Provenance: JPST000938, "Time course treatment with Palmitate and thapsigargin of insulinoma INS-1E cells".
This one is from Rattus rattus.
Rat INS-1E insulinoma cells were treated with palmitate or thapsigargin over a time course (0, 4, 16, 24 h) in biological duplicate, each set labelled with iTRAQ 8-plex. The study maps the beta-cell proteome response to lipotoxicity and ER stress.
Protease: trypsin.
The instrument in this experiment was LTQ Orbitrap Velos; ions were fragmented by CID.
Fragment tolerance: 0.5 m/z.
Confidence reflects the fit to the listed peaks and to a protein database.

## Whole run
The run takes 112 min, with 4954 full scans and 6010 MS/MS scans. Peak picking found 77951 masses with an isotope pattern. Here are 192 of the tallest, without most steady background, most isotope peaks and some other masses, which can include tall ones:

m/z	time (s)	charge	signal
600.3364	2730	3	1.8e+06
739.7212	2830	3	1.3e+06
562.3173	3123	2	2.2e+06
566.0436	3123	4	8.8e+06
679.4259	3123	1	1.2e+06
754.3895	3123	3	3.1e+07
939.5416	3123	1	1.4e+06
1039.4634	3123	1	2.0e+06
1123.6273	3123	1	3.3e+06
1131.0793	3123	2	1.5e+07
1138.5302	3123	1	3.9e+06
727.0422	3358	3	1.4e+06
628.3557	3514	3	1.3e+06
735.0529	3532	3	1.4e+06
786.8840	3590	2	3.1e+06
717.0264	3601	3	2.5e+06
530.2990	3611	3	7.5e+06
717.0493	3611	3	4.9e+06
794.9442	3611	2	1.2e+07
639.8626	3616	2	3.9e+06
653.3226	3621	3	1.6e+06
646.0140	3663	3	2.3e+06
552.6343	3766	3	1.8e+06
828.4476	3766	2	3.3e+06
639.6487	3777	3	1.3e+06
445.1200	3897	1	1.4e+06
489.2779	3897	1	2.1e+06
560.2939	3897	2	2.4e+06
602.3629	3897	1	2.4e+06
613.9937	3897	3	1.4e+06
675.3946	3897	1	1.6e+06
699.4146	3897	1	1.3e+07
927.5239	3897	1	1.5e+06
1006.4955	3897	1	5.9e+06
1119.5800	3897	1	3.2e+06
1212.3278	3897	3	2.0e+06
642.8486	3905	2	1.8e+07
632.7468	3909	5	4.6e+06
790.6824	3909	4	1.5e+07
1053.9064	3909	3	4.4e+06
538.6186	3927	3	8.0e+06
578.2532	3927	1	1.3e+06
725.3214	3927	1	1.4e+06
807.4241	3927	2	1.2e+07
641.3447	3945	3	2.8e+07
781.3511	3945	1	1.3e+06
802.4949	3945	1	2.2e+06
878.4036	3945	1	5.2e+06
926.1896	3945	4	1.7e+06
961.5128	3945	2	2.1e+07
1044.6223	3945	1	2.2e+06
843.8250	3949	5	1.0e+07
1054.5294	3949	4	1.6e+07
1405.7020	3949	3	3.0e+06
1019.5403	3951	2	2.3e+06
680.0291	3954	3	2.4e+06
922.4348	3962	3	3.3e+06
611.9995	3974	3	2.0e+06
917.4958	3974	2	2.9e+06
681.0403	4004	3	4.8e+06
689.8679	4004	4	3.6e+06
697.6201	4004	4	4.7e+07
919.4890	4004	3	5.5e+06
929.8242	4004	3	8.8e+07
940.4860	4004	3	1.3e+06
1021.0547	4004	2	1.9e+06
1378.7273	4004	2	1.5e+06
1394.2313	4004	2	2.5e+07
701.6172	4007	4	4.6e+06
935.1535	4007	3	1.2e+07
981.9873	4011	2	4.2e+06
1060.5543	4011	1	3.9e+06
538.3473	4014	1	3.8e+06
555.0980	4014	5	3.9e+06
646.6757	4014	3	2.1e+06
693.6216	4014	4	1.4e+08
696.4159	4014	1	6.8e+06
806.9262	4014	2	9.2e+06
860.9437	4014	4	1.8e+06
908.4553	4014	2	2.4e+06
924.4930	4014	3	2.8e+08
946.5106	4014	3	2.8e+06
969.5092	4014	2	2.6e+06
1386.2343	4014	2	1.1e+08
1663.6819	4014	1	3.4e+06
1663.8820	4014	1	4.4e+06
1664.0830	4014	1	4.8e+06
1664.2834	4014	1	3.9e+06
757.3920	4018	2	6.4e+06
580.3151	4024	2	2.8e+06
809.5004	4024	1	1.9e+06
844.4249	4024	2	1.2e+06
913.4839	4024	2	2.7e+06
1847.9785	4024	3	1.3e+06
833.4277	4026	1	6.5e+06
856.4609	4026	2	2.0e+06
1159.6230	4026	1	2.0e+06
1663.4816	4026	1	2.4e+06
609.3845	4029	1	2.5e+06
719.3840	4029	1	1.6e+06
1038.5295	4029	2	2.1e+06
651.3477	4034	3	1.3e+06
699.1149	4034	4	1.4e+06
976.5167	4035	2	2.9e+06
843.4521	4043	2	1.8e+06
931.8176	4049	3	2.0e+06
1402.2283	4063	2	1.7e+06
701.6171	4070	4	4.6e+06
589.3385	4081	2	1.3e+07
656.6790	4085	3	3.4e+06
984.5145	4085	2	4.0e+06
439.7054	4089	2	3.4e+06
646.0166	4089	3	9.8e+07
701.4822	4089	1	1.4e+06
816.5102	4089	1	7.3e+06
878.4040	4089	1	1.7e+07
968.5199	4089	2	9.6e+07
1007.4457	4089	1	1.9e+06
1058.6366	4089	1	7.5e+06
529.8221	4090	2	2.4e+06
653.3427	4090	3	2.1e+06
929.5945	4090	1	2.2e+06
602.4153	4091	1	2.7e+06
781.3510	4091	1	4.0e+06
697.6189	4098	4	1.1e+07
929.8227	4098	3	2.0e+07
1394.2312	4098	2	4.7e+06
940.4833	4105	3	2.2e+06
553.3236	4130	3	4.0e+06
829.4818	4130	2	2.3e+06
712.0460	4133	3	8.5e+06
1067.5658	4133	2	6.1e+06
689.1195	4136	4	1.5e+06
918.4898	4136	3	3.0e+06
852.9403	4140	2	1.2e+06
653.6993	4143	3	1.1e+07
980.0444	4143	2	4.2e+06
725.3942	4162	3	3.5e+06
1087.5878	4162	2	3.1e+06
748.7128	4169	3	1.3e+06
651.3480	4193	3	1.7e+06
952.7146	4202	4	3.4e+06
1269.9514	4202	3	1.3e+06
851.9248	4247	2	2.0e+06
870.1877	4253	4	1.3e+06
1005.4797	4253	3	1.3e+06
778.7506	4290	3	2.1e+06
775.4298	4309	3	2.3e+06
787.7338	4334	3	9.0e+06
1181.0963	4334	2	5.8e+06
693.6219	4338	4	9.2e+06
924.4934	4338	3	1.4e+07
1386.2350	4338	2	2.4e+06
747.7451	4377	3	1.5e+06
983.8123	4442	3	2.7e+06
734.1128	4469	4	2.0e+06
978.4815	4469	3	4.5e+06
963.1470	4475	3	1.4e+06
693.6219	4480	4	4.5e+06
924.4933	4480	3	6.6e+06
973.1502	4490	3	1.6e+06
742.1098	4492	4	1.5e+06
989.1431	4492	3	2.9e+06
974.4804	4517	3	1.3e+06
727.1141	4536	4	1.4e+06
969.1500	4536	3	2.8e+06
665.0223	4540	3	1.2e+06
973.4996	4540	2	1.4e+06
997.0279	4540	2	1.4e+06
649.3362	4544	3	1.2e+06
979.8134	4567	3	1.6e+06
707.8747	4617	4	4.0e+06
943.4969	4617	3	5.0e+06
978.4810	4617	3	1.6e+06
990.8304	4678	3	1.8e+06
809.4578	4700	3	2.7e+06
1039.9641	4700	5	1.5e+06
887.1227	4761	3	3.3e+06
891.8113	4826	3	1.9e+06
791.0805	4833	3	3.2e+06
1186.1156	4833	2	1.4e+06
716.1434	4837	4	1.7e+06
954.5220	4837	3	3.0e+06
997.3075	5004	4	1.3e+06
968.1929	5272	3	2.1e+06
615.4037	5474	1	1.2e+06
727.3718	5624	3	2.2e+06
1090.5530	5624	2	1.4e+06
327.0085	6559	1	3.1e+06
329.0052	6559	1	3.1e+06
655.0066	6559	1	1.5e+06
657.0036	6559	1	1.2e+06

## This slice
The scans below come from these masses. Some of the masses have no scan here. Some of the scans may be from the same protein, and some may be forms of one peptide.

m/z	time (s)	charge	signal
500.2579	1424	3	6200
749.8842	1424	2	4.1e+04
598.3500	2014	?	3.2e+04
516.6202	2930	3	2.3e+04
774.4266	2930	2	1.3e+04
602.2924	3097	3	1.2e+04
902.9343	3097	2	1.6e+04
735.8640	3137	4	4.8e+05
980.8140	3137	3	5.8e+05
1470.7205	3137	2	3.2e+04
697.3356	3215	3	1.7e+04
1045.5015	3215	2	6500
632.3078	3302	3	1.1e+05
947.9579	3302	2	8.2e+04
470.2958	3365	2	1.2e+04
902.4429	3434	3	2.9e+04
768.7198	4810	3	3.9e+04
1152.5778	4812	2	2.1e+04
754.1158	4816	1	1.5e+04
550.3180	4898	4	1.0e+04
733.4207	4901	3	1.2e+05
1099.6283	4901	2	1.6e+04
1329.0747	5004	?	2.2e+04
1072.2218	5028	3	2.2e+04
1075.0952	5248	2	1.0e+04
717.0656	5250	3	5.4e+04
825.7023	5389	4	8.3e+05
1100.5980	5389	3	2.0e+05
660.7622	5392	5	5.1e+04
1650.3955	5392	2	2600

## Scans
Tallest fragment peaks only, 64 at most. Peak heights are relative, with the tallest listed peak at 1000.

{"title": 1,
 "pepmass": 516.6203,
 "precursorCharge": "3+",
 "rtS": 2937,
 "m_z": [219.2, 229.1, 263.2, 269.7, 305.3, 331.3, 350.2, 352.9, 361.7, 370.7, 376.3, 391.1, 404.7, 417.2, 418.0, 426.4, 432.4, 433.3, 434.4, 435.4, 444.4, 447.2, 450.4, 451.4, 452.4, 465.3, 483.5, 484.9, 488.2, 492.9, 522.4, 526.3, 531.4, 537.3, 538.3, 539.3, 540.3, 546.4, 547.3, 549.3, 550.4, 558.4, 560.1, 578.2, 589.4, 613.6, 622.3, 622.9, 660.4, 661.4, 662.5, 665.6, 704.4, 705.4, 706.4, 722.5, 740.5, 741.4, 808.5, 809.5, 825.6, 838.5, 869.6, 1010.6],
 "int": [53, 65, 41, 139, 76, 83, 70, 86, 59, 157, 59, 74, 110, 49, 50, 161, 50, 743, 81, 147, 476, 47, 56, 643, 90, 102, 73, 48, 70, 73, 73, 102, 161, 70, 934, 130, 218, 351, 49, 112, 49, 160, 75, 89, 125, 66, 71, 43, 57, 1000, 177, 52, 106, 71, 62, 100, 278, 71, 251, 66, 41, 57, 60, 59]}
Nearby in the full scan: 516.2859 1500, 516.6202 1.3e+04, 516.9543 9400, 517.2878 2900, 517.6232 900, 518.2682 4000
Fragment annotation: 269.7 is y2²⁺, 331.3 is b3²⁺, 370.7 is y4²⁺, 404.7 is b4²⁺, 433.3 is b1, 435.4 is y5-H2O²⁺, 444.4 is y5²⁺, 451.4 is y1, 452.4 is y1 M+1, 538.3 is y2, 539.3 is y2 M+1, 540.3 is b7-H2O²⁺, 546.4 is b2, 547.3 is b2 M+1, 549.3 is b7²⁺ or y7-H2O²⁺, 558.4 is y7²⁺, 661.4 is b3, 662.5 is b3 M+1, 722.5 is y4-H2O, 740.5 is y4, 741.4 is y4 M+1, 808.5 is b4, 809.5 is b4 M+1, 1010.6 is b6
Peptide call: [iTRAQ8plex]-QLDFN[Deamidated]SSK[iTRAQ8plex] [0.95]

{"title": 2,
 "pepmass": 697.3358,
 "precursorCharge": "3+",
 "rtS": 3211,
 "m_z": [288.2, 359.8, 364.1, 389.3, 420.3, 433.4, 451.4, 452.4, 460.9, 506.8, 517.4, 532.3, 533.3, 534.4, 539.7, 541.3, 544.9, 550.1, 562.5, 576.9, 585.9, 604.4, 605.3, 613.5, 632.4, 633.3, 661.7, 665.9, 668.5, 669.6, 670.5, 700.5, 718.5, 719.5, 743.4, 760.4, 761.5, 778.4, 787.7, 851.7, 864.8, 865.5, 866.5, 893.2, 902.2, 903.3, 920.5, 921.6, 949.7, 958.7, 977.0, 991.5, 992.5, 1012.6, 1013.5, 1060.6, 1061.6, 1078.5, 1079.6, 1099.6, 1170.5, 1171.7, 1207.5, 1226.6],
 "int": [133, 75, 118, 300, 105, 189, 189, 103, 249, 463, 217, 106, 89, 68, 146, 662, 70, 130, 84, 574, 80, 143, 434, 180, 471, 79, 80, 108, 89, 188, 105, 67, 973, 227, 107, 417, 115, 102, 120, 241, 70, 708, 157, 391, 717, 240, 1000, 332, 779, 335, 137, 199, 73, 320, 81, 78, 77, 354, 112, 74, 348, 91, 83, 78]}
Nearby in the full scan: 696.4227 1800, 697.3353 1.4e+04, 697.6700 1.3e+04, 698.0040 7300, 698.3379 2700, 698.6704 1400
Fragment annotation: 288.2 is y2, 359.8 is b4²⁺, 389.3 is y3, 420.3 is b1, 460.9 is y7²⁺, 517.4 is y4, 539.7 is y9²⁺, 541.3 is b7-H2O²⁺, 576.9 is b8-H2O²⁺, 585.9 is b8²⁺, 604.4 is y10-H2O²⁺, 605.3 is b3, 613.5 is y10²⁺, 632.4 is y5, 633.3 is y5 M+1, 665.9 is b9²⁺, 700.5 is b4-H2O, 718.5 is b4, 719.5 is b4 M+1, 743.4 is y12²⁺ or y6-NH3, 760.4 is y6, 761.5 is y6 M+1, 778.4 is b11-H2O²⁺, 787.7 is b11²⁺, 851.7 is b12²⁺, 865.5 is b5, 866.5 is b5 M+1, 893.2 is b13-H2O²⁺, 902.2 is b13²⁺, 920.5 is y7, 921.6 is y7 M+1, 949.7 is b14-H2O²⁺, 958.7 is b14²⁺, 991.5 is y8, 992.5 is y8 M+1, 1012.6 is b6, 1013.5 is b6 M+1, 1060.6 is y9-H2O, 1078.5 is y9, 1079.6 is y9 M+1, 1099.6 is b7, 1170.5 is b8, 1171.7 is b8 M+1
Peptide call: [iTRAQ8plex]-DGQIFM[Oxidation]SAC[Carbamidomethyl]QDQTIR [0.99]

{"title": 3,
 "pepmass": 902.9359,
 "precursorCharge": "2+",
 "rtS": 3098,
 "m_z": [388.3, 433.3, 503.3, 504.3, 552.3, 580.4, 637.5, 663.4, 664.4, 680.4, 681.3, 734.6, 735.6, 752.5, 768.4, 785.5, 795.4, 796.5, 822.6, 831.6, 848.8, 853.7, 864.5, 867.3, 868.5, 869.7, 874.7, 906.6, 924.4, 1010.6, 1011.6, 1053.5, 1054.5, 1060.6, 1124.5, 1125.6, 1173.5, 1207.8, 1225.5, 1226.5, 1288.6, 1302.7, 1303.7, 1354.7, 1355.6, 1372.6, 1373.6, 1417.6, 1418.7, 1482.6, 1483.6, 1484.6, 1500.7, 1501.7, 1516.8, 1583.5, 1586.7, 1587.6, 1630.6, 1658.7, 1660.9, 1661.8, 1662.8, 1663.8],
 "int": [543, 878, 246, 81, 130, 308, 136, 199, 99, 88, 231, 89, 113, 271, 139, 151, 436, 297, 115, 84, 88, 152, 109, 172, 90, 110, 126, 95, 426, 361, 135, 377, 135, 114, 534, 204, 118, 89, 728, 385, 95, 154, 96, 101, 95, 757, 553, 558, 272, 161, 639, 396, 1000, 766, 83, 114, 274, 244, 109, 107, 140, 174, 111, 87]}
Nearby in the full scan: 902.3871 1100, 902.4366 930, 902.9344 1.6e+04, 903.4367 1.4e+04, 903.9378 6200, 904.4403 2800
Fragment annotation: 388.3 is y3, 433.3 is b1, 503.3 is y4, 504.3 is y4 M+1, 552.3 is a2, 580.4 is b2, 663.4 is b3-H2O, 681.3 is b3, 734.6 is b4-H2O, 735.6 is b4-NH3, 752.5 is b4, 795.4 is y6, 864.5 is b5-NH3, 924.4 is y7, 1010.6 is b6, 1011.6 is b6 M+1, 1053.5 is y8, 1054.5 is y8 M+1, 1124.5 is y9, 1125.6 is y9 M+1, 1173.5 is b7, 1225.5 is y10, 1226.5 is y10 M+1, 1302.7 is b8, 1303.7 is b8 M+1, 1354.7 is y11-H2O, 1372.6 is y11, 1373.6 is y11 M+1, 1417.6 is b9, 1418.7 is b9 M+1, 1516.8 is b10
Peptide call: [iTRAQ8plex]-QFTAEEYEDVNR [0.99]

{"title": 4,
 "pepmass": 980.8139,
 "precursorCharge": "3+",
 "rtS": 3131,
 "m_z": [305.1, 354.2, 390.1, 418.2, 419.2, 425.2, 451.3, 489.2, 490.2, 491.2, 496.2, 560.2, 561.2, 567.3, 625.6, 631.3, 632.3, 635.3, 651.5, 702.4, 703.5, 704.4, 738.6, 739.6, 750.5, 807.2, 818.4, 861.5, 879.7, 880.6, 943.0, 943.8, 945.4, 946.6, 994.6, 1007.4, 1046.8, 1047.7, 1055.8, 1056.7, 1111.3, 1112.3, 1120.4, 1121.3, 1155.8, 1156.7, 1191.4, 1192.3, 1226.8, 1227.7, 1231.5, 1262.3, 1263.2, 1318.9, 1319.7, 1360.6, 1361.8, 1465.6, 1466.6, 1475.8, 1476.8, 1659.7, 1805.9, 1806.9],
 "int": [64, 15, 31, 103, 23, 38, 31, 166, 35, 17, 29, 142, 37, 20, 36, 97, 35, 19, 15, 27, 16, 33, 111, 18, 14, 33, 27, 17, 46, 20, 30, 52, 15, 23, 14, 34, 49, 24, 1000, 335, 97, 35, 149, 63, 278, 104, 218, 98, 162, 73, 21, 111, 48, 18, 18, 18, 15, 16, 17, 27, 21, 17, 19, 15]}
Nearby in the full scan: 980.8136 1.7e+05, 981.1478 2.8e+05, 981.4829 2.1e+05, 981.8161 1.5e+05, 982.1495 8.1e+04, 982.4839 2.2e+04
Fragment annotation: 305.1 is b2, 390.1 is a3, 418.2 is b3, 419.2 is b3 M+1, 451.3 is y1, 489.2 is b4, 490.2 is b4 M+1, 560.2 is b5, 561.2 is b5 M+1, 625.6 is y8²⁺, 631.3 is b6, 632.3 is b6 M+1, 702.4 is b7, 704.4 is y17³⁺, 738.6 is y10²⁺, 807.2 is y11²⁺, 818.4 is y21³⁺, 879.7 is y5, 880.6 is y5 M+1, 943.0 is y14²⁺, 1007.4 is y16²⁺, 1046.8 is y17-H2O²⁺, 1055.8 is y17²⁺, 1111.3 is y18-H2O²⁺, 1120.4 is y18²⁺, 1155.8 is y19²⁺, 1191.4 is y20²⁺, 1226.8 is y21²⁺, 1262.3 is y22²⁺, 1475.8 is y10, 1476.8 is y10 M+1
Peptide call: [Acetyl]-M[Oxidation]DLAAAAEPGAGSQHPEVRDEVAEK[iTRAQ8plex] [0.99]

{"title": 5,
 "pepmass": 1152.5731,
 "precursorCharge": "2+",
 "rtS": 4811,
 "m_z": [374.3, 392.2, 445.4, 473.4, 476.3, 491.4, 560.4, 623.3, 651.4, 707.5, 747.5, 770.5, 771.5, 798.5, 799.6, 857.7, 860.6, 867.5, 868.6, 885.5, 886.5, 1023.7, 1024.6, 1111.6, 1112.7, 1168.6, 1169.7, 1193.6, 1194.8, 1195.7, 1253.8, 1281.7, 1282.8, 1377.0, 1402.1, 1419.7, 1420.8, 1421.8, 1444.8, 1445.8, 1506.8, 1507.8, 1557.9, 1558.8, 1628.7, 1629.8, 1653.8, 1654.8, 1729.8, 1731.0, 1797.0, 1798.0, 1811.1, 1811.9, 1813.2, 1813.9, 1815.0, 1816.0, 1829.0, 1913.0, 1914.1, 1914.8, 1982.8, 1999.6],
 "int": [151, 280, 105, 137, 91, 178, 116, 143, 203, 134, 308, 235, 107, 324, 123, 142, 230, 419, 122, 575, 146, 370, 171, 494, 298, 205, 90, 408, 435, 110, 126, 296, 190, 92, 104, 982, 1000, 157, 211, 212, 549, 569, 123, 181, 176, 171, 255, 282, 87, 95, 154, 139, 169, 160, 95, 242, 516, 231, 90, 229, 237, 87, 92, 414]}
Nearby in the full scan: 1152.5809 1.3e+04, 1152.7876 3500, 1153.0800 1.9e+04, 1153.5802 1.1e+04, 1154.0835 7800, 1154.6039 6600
Fragment annotation: 392.2 is b1, 473.4 is b2-H2O, 476.3 is y4, 491.4 is b2, 623.3 is a3, 651.4 is b3, 747.5 is y7, 770.5 is a4, 798.5 is b4, 799.6 is b4 M+1, 860.6 is y8, 867.5 is b5-H2O, 868.6 is b5-H2O M+1, 885.5 is b5, 886.5 is b5 M+1, 1023.7 is y9, 1024.6 is y9 M+1, 1111.6 is b7, 1112.7 is b7 M+1, 1168.6 is b8, 1169.7 is b8 M+1, 1193.6 is y11, 1281.7 is b9, 1282.8 is b9 M+1, 1419.7 is y13, 1420.8 is y13 M+1, 1444.8 is b10, 1445.8 is b10 M+1, 1506.8 is y14, 1507.8 is y14 M+1, 1557.9 is b11, 1653.8 is y15, 1654.8 is y15 M+1, 1797.0 is y16-NH3, 1798.0 is y16-NH3 M+1, 1811.1 is b14-H2O, 1811.9 is b14-H2O M+1, 1813.9 is y16, 1829.0 is b14, 1913.0 is y17, 1914.1 is y17 M+1
Peptide call: [iTRAQ8plex]-SVC[Carbamidomethyl]FSPEGLYLATVADDR [0.99]

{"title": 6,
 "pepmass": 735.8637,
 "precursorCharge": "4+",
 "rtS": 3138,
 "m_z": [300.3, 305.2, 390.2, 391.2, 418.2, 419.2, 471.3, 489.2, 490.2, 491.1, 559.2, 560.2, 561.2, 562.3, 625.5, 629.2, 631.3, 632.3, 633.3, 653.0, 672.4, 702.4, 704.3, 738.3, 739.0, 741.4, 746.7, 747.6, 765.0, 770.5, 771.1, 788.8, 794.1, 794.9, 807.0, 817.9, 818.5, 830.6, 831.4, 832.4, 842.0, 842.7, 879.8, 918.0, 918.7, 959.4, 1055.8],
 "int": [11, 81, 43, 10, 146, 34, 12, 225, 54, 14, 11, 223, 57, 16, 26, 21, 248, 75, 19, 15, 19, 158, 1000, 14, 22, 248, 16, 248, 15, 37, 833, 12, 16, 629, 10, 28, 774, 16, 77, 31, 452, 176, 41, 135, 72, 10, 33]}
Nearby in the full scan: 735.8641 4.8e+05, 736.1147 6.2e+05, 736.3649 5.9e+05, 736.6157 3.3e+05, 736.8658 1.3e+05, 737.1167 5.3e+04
The same neutral mass as scan 4, at another charge and at about the same time. Shared peaks include that scan's b4, b5, b6, b7, y8²⁺, y17²⁺, y17³⁺ and y21³⁺.
Fragment annotation: 305.2 is b2, 390.2 is a3, 418.2 is b3, 419.2 is b3 M+1, 489.2 is b4, 490.2 is b4 M+1, 560.2 is b5, 561.2 is b5 M+1, 625.5 is y8²⁺, 629.2 is y14³⁺, 631.3 is b6, 632.3 is b6 M+1, 702.4 is b7, 704.3 is y17³⁺, 741.4 is y18-H2O³⁺ or y18-NH3³⁺, 771.1 is y19³⁺, 794.9 is y20³⁺, 818.5 is y21³⁺, 831.4 is b8, 832.4 is b8 M+1, 842.0 is y22³⁺, 918.0 is y24³⁺, 1055.8 is y17²⁺
Peptide call: [Acetyl]-M[Oxidation]DLAAAAEPGAGSQHPEVRDEVAEK[iTRAQ8plex] [0.99]

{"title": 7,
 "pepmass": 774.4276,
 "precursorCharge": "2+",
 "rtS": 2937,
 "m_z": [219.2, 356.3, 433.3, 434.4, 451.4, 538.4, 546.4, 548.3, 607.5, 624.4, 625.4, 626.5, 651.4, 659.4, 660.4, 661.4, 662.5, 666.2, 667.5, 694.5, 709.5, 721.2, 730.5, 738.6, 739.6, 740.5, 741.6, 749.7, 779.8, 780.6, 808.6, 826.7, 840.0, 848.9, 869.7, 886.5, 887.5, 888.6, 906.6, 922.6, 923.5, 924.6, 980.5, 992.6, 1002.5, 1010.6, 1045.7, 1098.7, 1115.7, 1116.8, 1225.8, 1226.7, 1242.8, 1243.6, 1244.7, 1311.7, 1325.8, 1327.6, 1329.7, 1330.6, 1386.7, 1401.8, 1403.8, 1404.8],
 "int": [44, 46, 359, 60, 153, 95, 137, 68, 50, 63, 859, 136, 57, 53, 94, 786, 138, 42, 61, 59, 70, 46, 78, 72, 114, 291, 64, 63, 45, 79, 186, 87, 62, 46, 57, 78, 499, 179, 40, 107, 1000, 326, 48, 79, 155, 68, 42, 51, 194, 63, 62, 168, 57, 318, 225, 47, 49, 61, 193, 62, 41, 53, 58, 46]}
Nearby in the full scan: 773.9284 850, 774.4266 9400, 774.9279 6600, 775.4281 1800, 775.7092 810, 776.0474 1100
The same neutral mass as scan 1, in a different charge state and at about the same time. The peaks in common include that scan's b1, b2, b3, b4, b6, y1, y2 and y4.
Fragment annotation: 433.3 is b1, 451.4 is y1, 538.4 is y2, 546.4 is b2, 607.5 is y3-H2O, 625.4 is y3, 626.5 is y3 M+1, 661.4 is b3, 662.5 is b3 M+1, 740.5 is y4, 741.6 is y4 M+1, 780.6 is a4, 808.6 is b4, 887.5 is y5, 888.6 is y5 M+1, 906.6 is b5-NH3, 923.5 is b5, 924.6 is b5 M+1, 992.6 is b6-H2O, 1002.5 is y6, 1010.6 is b6, 1098.7 is y7-NH3, 1115.7 is y7, 1116.8 is y7 M+1
Peptide call: [iTRAQ8plex]-QLDFN[Deamidated]SSK[iTRAQ8plex] [0.99]

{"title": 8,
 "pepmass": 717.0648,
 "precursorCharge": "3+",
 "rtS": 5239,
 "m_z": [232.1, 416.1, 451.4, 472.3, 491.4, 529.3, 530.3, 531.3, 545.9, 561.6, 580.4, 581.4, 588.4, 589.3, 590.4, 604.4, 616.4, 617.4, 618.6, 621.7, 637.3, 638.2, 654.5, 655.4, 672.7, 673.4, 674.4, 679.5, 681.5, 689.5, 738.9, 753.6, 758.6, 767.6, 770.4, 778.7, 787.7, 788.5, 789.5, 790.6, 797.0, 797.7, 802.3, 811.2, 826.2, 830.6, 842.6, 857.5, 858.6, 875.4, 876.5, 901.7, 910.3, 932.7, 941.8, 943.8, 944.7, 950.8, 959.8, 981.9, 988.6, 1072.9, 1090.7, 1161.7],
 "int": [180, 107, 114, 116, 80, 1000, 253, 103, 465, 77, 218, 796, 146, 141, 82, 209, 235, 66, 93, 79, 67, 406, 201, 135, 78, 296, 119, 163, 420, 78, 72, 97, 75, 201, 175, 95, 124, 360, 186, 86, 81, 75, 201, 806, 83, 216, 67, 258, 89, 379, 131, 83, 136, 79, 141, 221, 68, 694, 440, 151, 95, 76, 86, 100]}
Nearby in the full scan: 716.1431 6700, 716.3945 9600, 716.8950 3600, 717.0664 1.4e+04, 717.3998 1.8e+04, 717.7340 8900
Fragment annotation: 232.1 is y2, 491.4 is b2, 529.3 is y5, 545.9 is b7²⁺, 581.4 is b8²⁺, 604.4 is b3, 616.4 is y6, 617.4 is y6 M+1, 638.2 is b9²⁺, 672.7 is b10-H2O²⁺, 673.4 is y7, 674.4 is y7 M+1, 681.5 is b10²⁺, 689.5 is a4, 738.9 is b11²⁺, 758.6 is b12-H2O²⁺, 767.6 is b12²⁺, 770.4 is y8-H2O, 788.5 is y8, 789.5 is y8 M+1, 811.2 is b13²⁺, 830.6 is b5, 875.4 is y9, 876.5 is y9 M+1, 910.3 is b15²⁺, 943.8 is b6, 944.7 is b6 M+1, 950.8 is b16-H2O²⁺, 959.8 is b16²⁺, 1090.7 is b7, 1161.7 is b8
Peptide call: [iTRAQ8plex]-DALLLLM[Oxidation]ALSDGSPTVGR [0.99]

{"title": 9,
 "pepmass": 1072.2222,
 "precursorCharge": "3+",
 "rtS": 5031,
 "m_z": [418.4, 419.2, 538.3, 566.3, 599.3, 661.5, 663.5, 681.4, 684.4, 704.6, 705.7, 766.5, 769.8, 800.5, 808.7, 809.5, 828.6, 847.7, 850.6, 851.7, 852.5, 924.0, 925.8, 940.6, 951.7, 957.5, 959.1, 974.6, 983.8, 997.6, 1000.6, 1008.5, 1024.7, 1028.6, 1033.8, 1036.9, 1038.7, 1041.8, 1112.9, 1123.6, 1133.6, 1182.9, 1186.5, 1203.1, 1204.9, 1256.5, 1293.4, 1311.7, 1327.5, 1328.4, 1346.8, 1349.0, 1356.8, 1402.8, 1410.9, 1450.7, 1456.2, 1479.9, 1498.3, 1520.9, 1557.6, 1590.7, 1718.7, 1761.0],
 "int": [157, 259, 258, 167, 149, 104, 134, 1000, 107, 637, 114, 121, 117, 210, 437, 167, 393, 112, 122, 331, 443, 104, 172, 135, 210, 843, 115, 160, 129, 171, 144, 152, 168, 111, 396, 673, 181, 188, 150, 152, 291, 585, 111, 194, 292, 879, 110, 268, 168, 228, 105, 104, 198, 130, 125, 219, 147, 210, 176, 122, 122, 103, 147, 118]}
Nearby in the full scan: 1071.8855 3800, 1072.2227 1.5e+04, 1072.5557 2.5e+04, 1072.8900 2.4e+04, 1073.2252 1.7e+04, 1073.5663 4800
Fragment annotation: no ion series assigned
Peptide call: unknown

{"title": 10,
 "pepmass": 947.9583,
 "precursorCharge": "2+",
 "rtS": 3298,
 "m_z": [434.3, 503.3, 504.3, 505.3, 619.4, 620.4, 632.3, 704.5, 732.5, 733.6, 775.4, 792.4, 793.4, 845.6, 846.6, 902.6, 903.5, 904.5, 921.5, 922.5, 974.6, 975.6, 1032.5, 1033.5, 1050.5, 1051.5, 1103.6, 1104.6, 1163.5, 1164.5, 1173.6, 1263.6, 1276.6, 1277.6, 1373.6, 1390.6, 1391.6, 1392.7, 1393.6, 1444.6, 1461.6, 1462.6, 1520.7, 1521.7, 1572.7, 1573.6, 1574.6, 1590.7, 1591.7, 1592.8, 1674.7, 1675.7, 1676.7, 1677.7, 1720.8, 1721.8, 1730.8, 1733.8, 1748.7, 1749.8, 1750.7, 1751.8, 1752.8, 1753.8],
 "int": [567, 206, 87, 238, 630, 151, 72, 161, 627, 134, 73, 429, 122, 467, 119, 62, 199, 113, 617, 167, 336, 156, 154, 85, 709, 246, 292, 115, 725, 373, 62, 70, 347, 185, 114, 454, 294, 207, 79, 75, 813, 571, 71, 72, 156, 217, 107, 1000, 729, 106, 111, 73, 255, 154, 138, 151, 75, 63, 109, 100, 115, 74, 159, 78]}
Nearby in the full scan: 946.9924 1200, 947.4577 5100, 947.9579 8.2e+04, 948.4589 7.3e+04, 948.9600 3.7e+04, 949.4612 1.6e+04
Fragment annotation: 434.3 is b1, 503.3 is y4, 504.3 is y4 M+1, 505.3 is b2, 619.4 is b3, 620.4 is b3 M+1, 632.3 is y5, 704.5 is a4, 732.5 is b4, 733.6 is b4 M+1, 775.4 is y6-NH3, 792.4 is y6, 793.4 is y6 M+1, 845.6 is b5, 846.6 is b5 M+1, 903.5 is y7-H2O, 904.5 is y7-H2O M+1, 921.5 is y7, 922.5 is y7 M+1, 974.6 is b6, 975.6 is b6 M+1, 1032.5 is y8-H2O, 1033.5 is y8-H2O M+1, 1050.5 is y8, 1051.5 is y8 M+1, 1103.6 is b7, 1104.6 is b7 M+1, 1163.5 is y9, 1164.5 is y9 M+1, 1263.6 is b8, 1276.6 is y10, 1277.6 is y10 M+1, 1373.6 is y11-NH3, 1390.6 is y11, 1391.6 is y11 M+1, 1444.6 is y12-NH3, 1461.6 is y12, 1462.6 is y12 M+1, 1520.7 is b10, 1521.7 is b10 M+1, 1720.8 is b12, 1721.8 is b12 M+1
Peptide call: [iTRAQ8plex]-EANLLEEC[Carbamidomethyl]EQAER [0.99]

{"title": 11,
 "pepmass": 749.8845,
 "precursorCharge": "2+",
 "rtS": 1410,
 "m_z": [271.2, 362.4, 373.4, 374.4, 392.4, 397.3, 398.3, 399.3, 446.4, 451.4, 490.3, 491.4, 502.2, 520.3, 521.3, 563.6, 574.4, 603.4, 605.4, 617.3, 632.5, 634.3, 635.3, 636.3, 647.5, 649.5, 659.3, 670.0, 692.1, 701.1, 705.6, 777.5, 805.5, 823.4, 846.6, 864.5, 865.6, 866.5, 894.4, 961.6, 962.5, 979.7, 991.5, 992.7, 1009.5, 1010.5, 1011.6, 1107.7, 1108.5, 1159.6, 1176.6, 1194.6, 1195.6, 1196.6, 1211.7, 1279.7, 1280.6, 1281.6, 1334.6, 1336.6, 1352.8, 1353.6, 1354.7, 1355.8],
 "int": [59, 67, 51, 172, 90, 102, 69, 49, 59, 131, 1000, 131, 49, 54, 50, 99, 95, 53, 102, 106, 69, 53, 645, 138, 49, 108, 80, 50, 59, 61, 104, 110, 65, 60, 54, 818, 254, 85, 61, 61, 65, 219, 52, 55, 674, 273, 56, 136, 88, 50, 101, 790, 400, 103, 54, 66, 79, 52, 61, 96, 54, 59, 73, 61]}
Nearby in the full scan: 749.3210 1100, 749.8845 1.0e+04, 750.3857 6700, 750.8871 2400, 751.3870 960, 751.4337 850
Fragment annotation: 271.2 is y2-NH3, 392.4 is b1, 490.3 is y4, 491.4 is y4 M+1, 520.3 is b2, 605.4 is y5, 617.3 is b3-H2O, 635.3 is b3, 636.3 is b3 M+1, 705.6 is b4-NH3, 777.5 is y7, 805.5 is b5-H2O, 823.4 is b5, 846.6 is y8-H2O, 864.5 is y8, 865.6 is y8 M+1, 894.4 is b6, 961.6 is y9-H2O, 962.5 is y9-NH3, 979.7 is y9, 991.5 is b7-H2O, 1009.5 is b7, 1010.5 is b7 M+1, 1107.7 is y10, 1108.5 is y10 M+1, 1194.6 is b9-NH3, 1195.6 is b9-NH3 M+1, 1211.7 is b9
Peptide call: [iTRAQ8plex]-SQDSTADTTLR [0.99]

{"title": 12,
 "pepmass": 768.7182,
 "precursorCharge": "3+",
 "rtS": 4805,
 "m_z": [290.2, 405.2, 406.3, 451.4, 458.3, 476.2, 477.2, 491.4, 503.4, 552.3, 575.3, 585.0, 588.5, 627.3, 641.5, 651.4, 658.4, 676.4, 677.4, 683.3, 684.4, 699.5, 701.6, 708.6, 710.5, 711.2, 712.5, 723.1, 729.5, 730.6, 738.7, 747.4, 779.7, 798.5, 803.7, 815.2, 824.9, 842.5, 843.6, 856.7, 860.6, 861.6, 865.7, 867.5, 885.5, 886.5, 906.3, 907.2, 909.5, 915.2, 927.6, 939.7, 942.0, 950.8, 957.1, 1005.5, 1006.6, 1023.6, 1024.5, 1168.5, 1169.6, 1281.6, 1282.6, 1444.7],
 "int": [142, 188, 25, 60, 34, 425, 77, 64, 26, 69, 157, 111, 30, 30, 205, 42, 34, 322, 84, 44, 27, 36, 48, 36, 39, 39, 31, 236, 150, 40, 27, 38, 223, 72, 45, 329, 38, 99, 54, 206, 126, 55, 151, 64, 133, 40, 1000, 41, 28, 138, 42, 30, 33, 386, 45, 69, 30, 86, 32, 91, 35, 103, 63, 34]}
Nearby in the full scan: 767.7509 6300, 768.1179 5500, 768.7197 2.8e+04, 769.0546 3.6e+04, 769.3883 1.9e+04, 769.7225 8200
The same neutral mass as scan 5, at another charge and at about the same time. Recurring here: that scan's b5, b8, b9, b10, y4, y7, y8 and y9.
Fragment annotation: 290.2 is y2, 405.2 is y3, 406.3 is y3 M+1, 458.3 is y4-H2O, 476.2 is y4, 477.2 is y4 M+1, 491.4 is b2, 575.3 is y5, 585.0 is b8²⁺, 588.5 is y11-H2O²⁺, 641.5 is b9²⁺, 651.4 is b3, 658.4 is y6-H2O, 676.4 is y6, 677.4 is y6 M+1, 710.5 is y13²⁺, 723.1 is b10²⁺, 729.5 is y7-H2O, 730.6 is y7-H2O M+1, 747.4 is y7, 779.7 is b11²⁺, 798.5 is b4, 815.2 is b12²⁺, 842.5 is y8-H2O, 856.7 is b13-H2O²⁺, 860.6 is y8, 861.6 is y8 M+1, 865.7 is b13²⁺, 867.5 is b5-H2O, 885.5 is b5, 886.5 is b5 M+1, 906.3 is b14-H2O²⁺, 915.2 is b14²⁺, 950.8 is b15²⁺, 957.1 is y17²⁺, 1005.5 is y9-H2O, 1006.6 is y9-H2O M+1, 1023.6 is y9, 1024.5 is y9 M+1, 1168.5 is b8, 1169.6 is b8 M+1, 1281.6 is b9, 1282.6 is b9 M+1, 1444.7 is b10
Peptide call: [iTRAQ8plex]-SVC[Carbamidomethyl]FSPEGLYLATVADDR [0.99]

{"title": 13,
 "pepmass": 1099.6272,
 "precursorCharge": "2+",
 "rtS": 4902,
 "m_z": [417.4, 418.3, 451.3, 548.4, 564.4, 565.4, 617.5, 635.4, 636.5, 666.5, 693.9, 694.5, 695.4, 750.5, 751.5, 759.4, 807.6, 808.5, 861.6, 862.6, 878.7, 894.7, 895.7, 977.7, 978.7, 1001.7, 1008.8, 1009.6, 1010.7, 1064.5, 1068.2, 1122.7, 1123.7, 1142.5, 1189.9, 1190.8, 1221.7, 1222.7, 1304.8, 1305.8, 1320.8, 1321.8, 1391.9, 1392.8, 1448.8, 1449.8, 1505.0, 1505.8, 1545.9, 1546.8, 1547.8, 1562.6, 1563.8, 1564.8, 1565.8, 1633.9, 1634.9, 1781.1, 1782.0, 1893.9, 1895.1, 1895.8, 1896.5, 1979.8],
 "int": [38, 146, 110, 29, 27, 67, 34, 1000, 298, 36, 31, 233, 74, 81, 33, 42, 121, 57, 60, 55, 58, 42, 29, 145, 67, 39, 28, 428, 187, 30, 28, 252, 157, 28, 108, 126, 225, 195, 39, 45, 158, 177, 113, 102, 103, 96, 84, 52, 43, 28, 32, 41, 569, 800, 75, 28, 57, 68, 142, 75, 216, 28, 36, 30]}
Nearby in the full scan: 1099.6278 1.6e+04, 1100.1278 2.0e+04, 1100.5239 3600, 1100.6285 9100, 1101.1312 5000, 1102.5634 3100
Fragment annotation: 418.3 is b1, 451.3 is y1, 548.4 is b2-NH3, 565.4 is b2, 617.5 is y3-H2O, 635.4 is y3, 636.5 is y3 M+1, 666.5 is a3, 694.5 is b3, 695.4 is b3 M+1, 750.5 is y4, 751.5 is y4 M+1, 807.6 is b4, 808.5 is b4 M+1, 861.6 is y5-NH3, 878.7 is y5, 894.7 is b5, 895.7 is b5 M+1, 977.7 is y6, 978.7 is y6 M+1, 1009.6 is b6, 1010.7 is b6 M+1, 1122.7 is b7, 1123.7 is b7 M+1, 1189.9 is y8, 1221.7 is b8, 1222.7 is b8 M+1, 1304.8 is y9, 1320.8 is b9, 1391.9 is y10, 1392.8 is y10 M+1, 1448.8 is b10, 1449.8 is b10 M+1, 1505.0 is y11, 1505.8 is y11 M+1, 1545.9 is b11-H2O, 1563.8 is b11, 1633.9 is y12, 1781.1 is y13
Peptide call: [iTRAQ8plex]-LFEISDIVVQDPSK[iTRAQ8plex] [0.99]

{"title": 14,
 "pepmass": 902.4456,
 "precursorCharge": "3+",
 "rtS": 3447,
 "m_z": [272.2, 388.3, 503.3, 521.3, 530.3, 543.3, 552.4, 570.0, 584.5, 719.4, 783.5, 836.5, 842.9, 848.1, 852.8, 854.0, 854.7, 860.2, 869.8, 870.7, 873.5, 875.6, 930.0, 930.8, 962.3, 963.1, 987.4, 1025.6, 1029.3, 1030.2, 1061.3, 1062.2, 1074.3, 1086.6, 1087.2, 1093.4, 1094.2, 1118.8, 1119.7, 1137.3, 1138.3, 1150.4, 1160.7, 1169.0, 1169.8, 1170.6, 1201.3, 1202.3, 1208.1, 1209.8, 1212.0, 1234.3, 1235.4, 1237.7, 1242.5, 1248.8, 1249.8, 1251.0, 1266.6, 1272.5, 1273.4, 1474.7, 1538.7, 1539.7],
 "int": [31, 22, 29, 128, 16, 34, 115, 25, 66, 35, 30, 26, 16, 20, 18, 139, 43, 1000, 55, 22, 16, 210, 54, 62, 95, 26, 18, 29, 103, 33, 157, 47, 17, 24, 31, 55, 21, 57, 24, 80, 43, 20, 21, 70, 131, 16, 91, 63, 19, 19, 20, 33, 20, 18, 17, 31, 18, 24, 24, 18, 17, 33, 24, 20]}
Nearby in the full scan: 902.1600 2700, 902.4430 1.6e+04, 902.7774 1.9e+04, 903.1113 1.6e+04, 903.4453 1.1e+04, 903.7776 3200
Fragment annotation: 272.2 is y4²⁺, 521.3 is b2, 543.3 is y4, 584.5 is y9²⁺, 962.3 is y16²⁺, 1025.6 is b6, 1201.3 is b18-NH3²⁺, 1538.7 is b11, 1539.7 is b11 M+1
Peptide call: [iTRAQ8plex]-TDM[Oxidation]DNQIVVSDYAQM[Oxidation]DRVLR [0.90]

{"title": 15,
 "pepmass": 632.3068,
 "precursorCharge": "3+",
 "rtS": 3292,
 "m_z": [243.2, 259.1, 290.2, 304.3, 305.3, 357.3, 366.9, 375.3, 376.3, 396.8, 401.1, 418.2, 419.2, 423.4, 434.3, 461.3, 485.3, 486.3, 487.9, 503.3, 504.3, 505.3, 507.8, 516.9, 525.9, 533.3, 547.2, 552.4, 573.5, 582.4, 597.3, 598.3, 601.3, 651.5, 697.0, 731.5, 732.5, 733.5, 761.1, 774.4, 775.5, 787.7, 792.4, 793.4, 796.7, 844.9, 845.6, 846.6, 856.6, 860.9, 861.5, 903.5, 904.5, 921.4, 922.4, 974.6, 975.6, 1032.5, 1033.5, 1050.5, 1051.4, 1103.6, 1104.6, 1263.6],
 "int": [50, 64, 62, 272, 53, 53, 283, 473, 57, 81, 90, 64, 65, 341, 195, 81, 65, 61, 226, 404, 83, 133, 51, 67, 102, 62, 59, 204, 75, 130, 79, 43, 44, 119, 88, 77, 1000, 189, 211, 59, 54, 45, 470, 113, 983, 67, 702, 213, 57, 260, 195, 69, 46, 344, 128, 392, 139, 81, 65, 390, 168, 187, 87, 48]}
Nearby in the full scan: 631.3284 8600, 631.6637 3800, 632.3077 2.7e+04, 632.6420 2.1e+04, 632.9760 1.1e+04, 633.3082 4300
Same neutral mass as scan 10, in a different charge state and at about the same time. The peaks in common include that scan's b5, b6, b7, b8, y4, y6, y7 and y8.
Fragment annotation: 304.3 is y2, 357.3 is y3-H2O, 366.9 is b4²⁺, 375.3 is y3, 376.3 is y3 M+1, 396.8 is y6²⁺, 423.4 is b5²⁺, 434.3 is b1, 461.3 is y7²⁺, 485.3 is y4-H2O, 487.9 is b6²⁺, 503.3 is y4, 504.3 is y4 M+1, 505.3 is b2, 516.9 is y8-H2O²⁺, 525.9 is y8²⁺, 552.4 is b7²⁺, 573.5 is y9-H2O²⁺, 582.4 is y9²⁺, 601.3 is b3-H2O, 697.0 is b9²⁺, 731.5 is y12²⁺, 732.5 is b4, 733.5 is b4 M+1, 761.1 is b10²⁺, 774.4 is y6-H2O, 792.4 is y6, 793.4 is y6 M+1, 796.7 is b11²⁺, 845.6 is b5, 846.6 is b5 M+1, 860.9 is b12²⁺, 903.5 is y7-H2O, 904.5 is y7-H2O M+1, 921.4 is y7, 922.4 is y7 M+1, 974.6 is b6, 975.6 is b6 M+1, 1032.5 is y8-H2O, 1050.5 is y8, 1051.4 is y8 M+1, 1103.6 is b7, 1104.6 is b7 M+1, 1263.6 is b8
Peptide call: [iTRAQ8plex]-EANLLEEC[Carbamidomethyl]EQAER [0.99]

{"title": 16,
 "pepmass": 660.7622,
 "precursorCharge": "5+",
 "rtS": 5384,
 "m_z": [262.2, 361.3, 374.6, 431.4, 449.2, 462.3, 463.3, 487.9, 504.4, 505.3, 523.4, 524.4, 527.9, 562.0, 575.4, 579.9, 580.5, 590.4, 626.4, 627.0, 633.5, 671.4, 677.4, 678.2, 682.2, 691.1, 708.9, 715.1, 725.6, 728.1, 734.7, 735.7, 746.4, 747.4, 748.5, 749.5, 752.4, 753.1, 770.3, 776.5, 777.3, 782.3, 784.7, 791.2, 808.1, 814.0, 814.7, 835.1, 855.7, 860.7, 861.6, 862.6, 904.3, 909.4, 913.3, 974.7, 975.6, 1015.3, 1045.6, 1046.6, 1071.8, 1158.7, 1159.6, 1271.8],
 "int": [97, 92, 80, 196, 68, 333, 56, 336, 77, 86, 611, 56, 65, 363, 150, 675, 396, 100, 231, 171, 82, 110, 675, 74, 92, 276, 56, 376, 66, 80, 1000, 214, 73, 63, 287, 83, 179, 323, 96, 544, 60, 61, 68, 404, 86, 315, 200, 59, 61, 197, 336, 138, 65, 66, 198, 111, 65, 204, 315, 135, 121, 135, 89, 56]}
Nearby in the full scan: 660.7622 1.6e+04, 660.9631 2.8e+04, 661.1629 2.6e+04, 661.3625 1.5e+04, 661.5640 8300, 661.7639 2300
Fragment annotation: 262.2 is y2, 361.3 is y3, 431.4 is b5²⁺, 462.3 is y4, 463.3 is y4 M+1, 504.4 is y6²⁺, 505.3 is b2, 562.0 is y7²⁺, 575.4 is y5, 626.4 is y8²⁺, 633.5 is b3, 677.4 is y15³⁺, 691.1 is y9²⁺, 715.1 is y16³⁺, 734.7 is y10²⁺, 748.5 is b4, 749.5 is b4 M+1, 776.5 is y18³⁺, 791.2 is y11²⁺, 814.0 is y19³⁺, 855.7 is y12²⁺, 860.7 is b13²⁺, 861.6 is b5, 862.6 is b5 M+1, 913.3 is y13²⁺, 974.7 is b6, 975.6 is b6 M+1, 1015.3 is y15²⁺, 1045.6 is b7, 1046.6 is b7 M+1, 1071.8 is y16²⁺, 1158.7 is b8, 1159.6 is b8 M+1, 1271.8 is b9
Peptide call: [iTRAQ8plex]-SLQDIIAILGM[Oxidation]DELSEEDK[iTRAQ8plex]LTVSR [0.99]

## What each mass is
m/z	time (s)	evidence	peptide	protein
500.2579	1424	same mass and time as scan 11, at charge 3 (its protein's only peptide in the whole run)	[iTRAQ8plex]-SQDSTADTTLR	Treacher Collins Franceschetti syndrome 1, homolog (Predicted), isoform CRA_a (A6IXE0) (rests on one peptide)
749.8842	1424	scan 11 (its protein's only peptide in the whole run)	[iTRAQ8plex]-SQDSTADTTLR	Treacher Collins Franceschetti syndrome 1, homolog (Predicted), isoform CRA_a (A6IXE0) (rests on one peptide)
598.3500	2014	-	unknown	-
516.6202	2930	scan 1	[iTRAQ8plex]-QLDFN[Deamidated]SSK[iTRAQ8plex]	Copa
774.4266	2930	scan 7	[iTRAQ8plex]-QLDFN[Deamidated]SSK[iTRAQ8plex]	Copa
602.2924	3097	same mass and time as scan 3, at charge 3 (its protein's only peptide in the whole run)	[iTRAQ8plex]-QFTAEEYEDVNR	Atp11b (rests on one peptide)
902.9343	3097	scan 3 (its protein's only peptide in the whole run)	[iTRAQ8plex]-QFTAEEYEDVNR	Atp11b (rests on one peptide)
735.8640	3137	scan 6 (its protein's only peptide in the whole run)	[Acetyl]-M[Oxidation]DLAAAAEPGAGSQHPEVRDEVAEK[iTRAQ8plex]	Mcm6 (rests on one peptide)
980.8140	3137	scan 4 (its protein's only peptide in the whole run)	[Acetyl]-M[Oxidation]DLAAAAEPGAGSQHPEVRDEVAEK[iTRAQ8plex]	Mcm6 (rests on one peptide)
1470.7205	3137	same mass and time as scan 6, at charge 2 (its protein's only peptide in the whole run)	[Acetyl]-M[Oxidation]DLAAAAEPGAGSQHPEVRDEVAEK[iTRAQ8plex]	Mcm6 (rests on one peptide)
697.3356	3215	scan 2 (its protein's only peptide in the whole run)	[iTRAQ8plex]-DGQIFM[Oxidation]SAC[Carbamidomethyl]QDQTIR	Dcaf11 (rests on one peptide)
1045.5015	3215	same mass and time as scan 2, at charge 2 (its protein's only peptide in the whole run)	[iTRAQ8plex]-DGQIFM[Oxidation]SAC[Carbamidomethyl]QDQTIR	Dcaf11 (rests on one peptide)
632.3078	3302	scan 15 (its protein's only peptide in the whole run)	[iTRAQ8plex]-EANLLEEC[Carbamidomethyl]EQAER	Ero1a (rests on one peptide)
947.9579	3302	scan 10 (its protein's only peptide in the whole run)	[iTRAQ8plex]-EANLLEEC[Carbamidomethyl]EQAER	Ero1a (rests on one peptide)
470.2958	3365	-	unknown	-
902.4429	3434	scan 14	[iTRAQ8plex]-TDM[Oxidation]DNQIVVSDYAQM[Oxidation]DRVLR	Cct4
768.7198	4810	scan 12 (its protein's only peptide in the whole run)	[iTRAQ8plex]-SVC[Carbamidomethyl]FSPEGLYLATVADDR	Wsb2 (rests on one peptide)
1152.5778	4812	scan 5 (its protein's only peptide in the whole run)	[iTRAQ8plex]-SVC[Carbamidomethyl]FSPEGLYLATVADDR	Wsb2 (rests on one peptide)
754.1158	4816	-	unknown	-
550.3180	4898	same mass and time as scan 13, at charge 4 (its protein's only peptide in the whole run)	[iTRAQ8plex]-LFEISDIVVQDPSK[iTRAQ8plex]	Farsb (rests on one peptide)
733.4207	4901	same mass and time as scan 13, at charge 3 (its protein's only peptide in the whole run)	[iTRAQ8plex]-LFEISDIVVQDPSK[iTRAQ8plex]	Farsb (rests on one peptide)
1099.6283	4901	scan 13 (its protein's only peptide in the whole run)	[iTRAQ8plex]-LFEISDIVVQDPSK[iTRAQ8plex]	Farsb (rests on one peptide)
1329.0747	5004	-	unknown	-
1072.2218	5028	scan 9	unknown	-
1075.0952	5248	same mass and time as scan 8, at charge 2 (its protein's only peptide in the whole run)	[iTRAQ8plex]-DALLLLM[Oxidation]ALSDGSPTVGR	Fhip1b (rests on one peptide)
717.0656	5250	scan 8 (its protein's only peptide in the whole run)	[iTRAQ8plex]-DALLLLM[Oxidation]ALSDGSPTVGR	Fhip1b (rests on one peptide)
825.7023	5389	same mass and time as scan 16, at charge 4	[iTRAQ8plex]-SLQDIIAILGM[Oxidation]DELSEEDK[iTRAQ8plex]LTVSR	Atp5f1b
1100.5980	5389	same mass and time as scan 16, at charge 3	[iTRAQ8plex]-SLQDIIAILGM[Oxidation]DELSEEDK[iTRAQ8plex]LTVSR	Atp5f1b
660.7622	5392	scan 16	[iTRAQ8plex]-SLQDIIAILGM[Oxidation]DELSEEDK[iTRAQ8plex]LTVSR	Atp5f1b
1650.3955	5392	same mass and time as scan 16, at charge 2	[iTRAQ8plex]-SLQDIIAILGM[Oxidation]DELSEEDK[iTRAQ8plex]LTVSR	Atp5f1b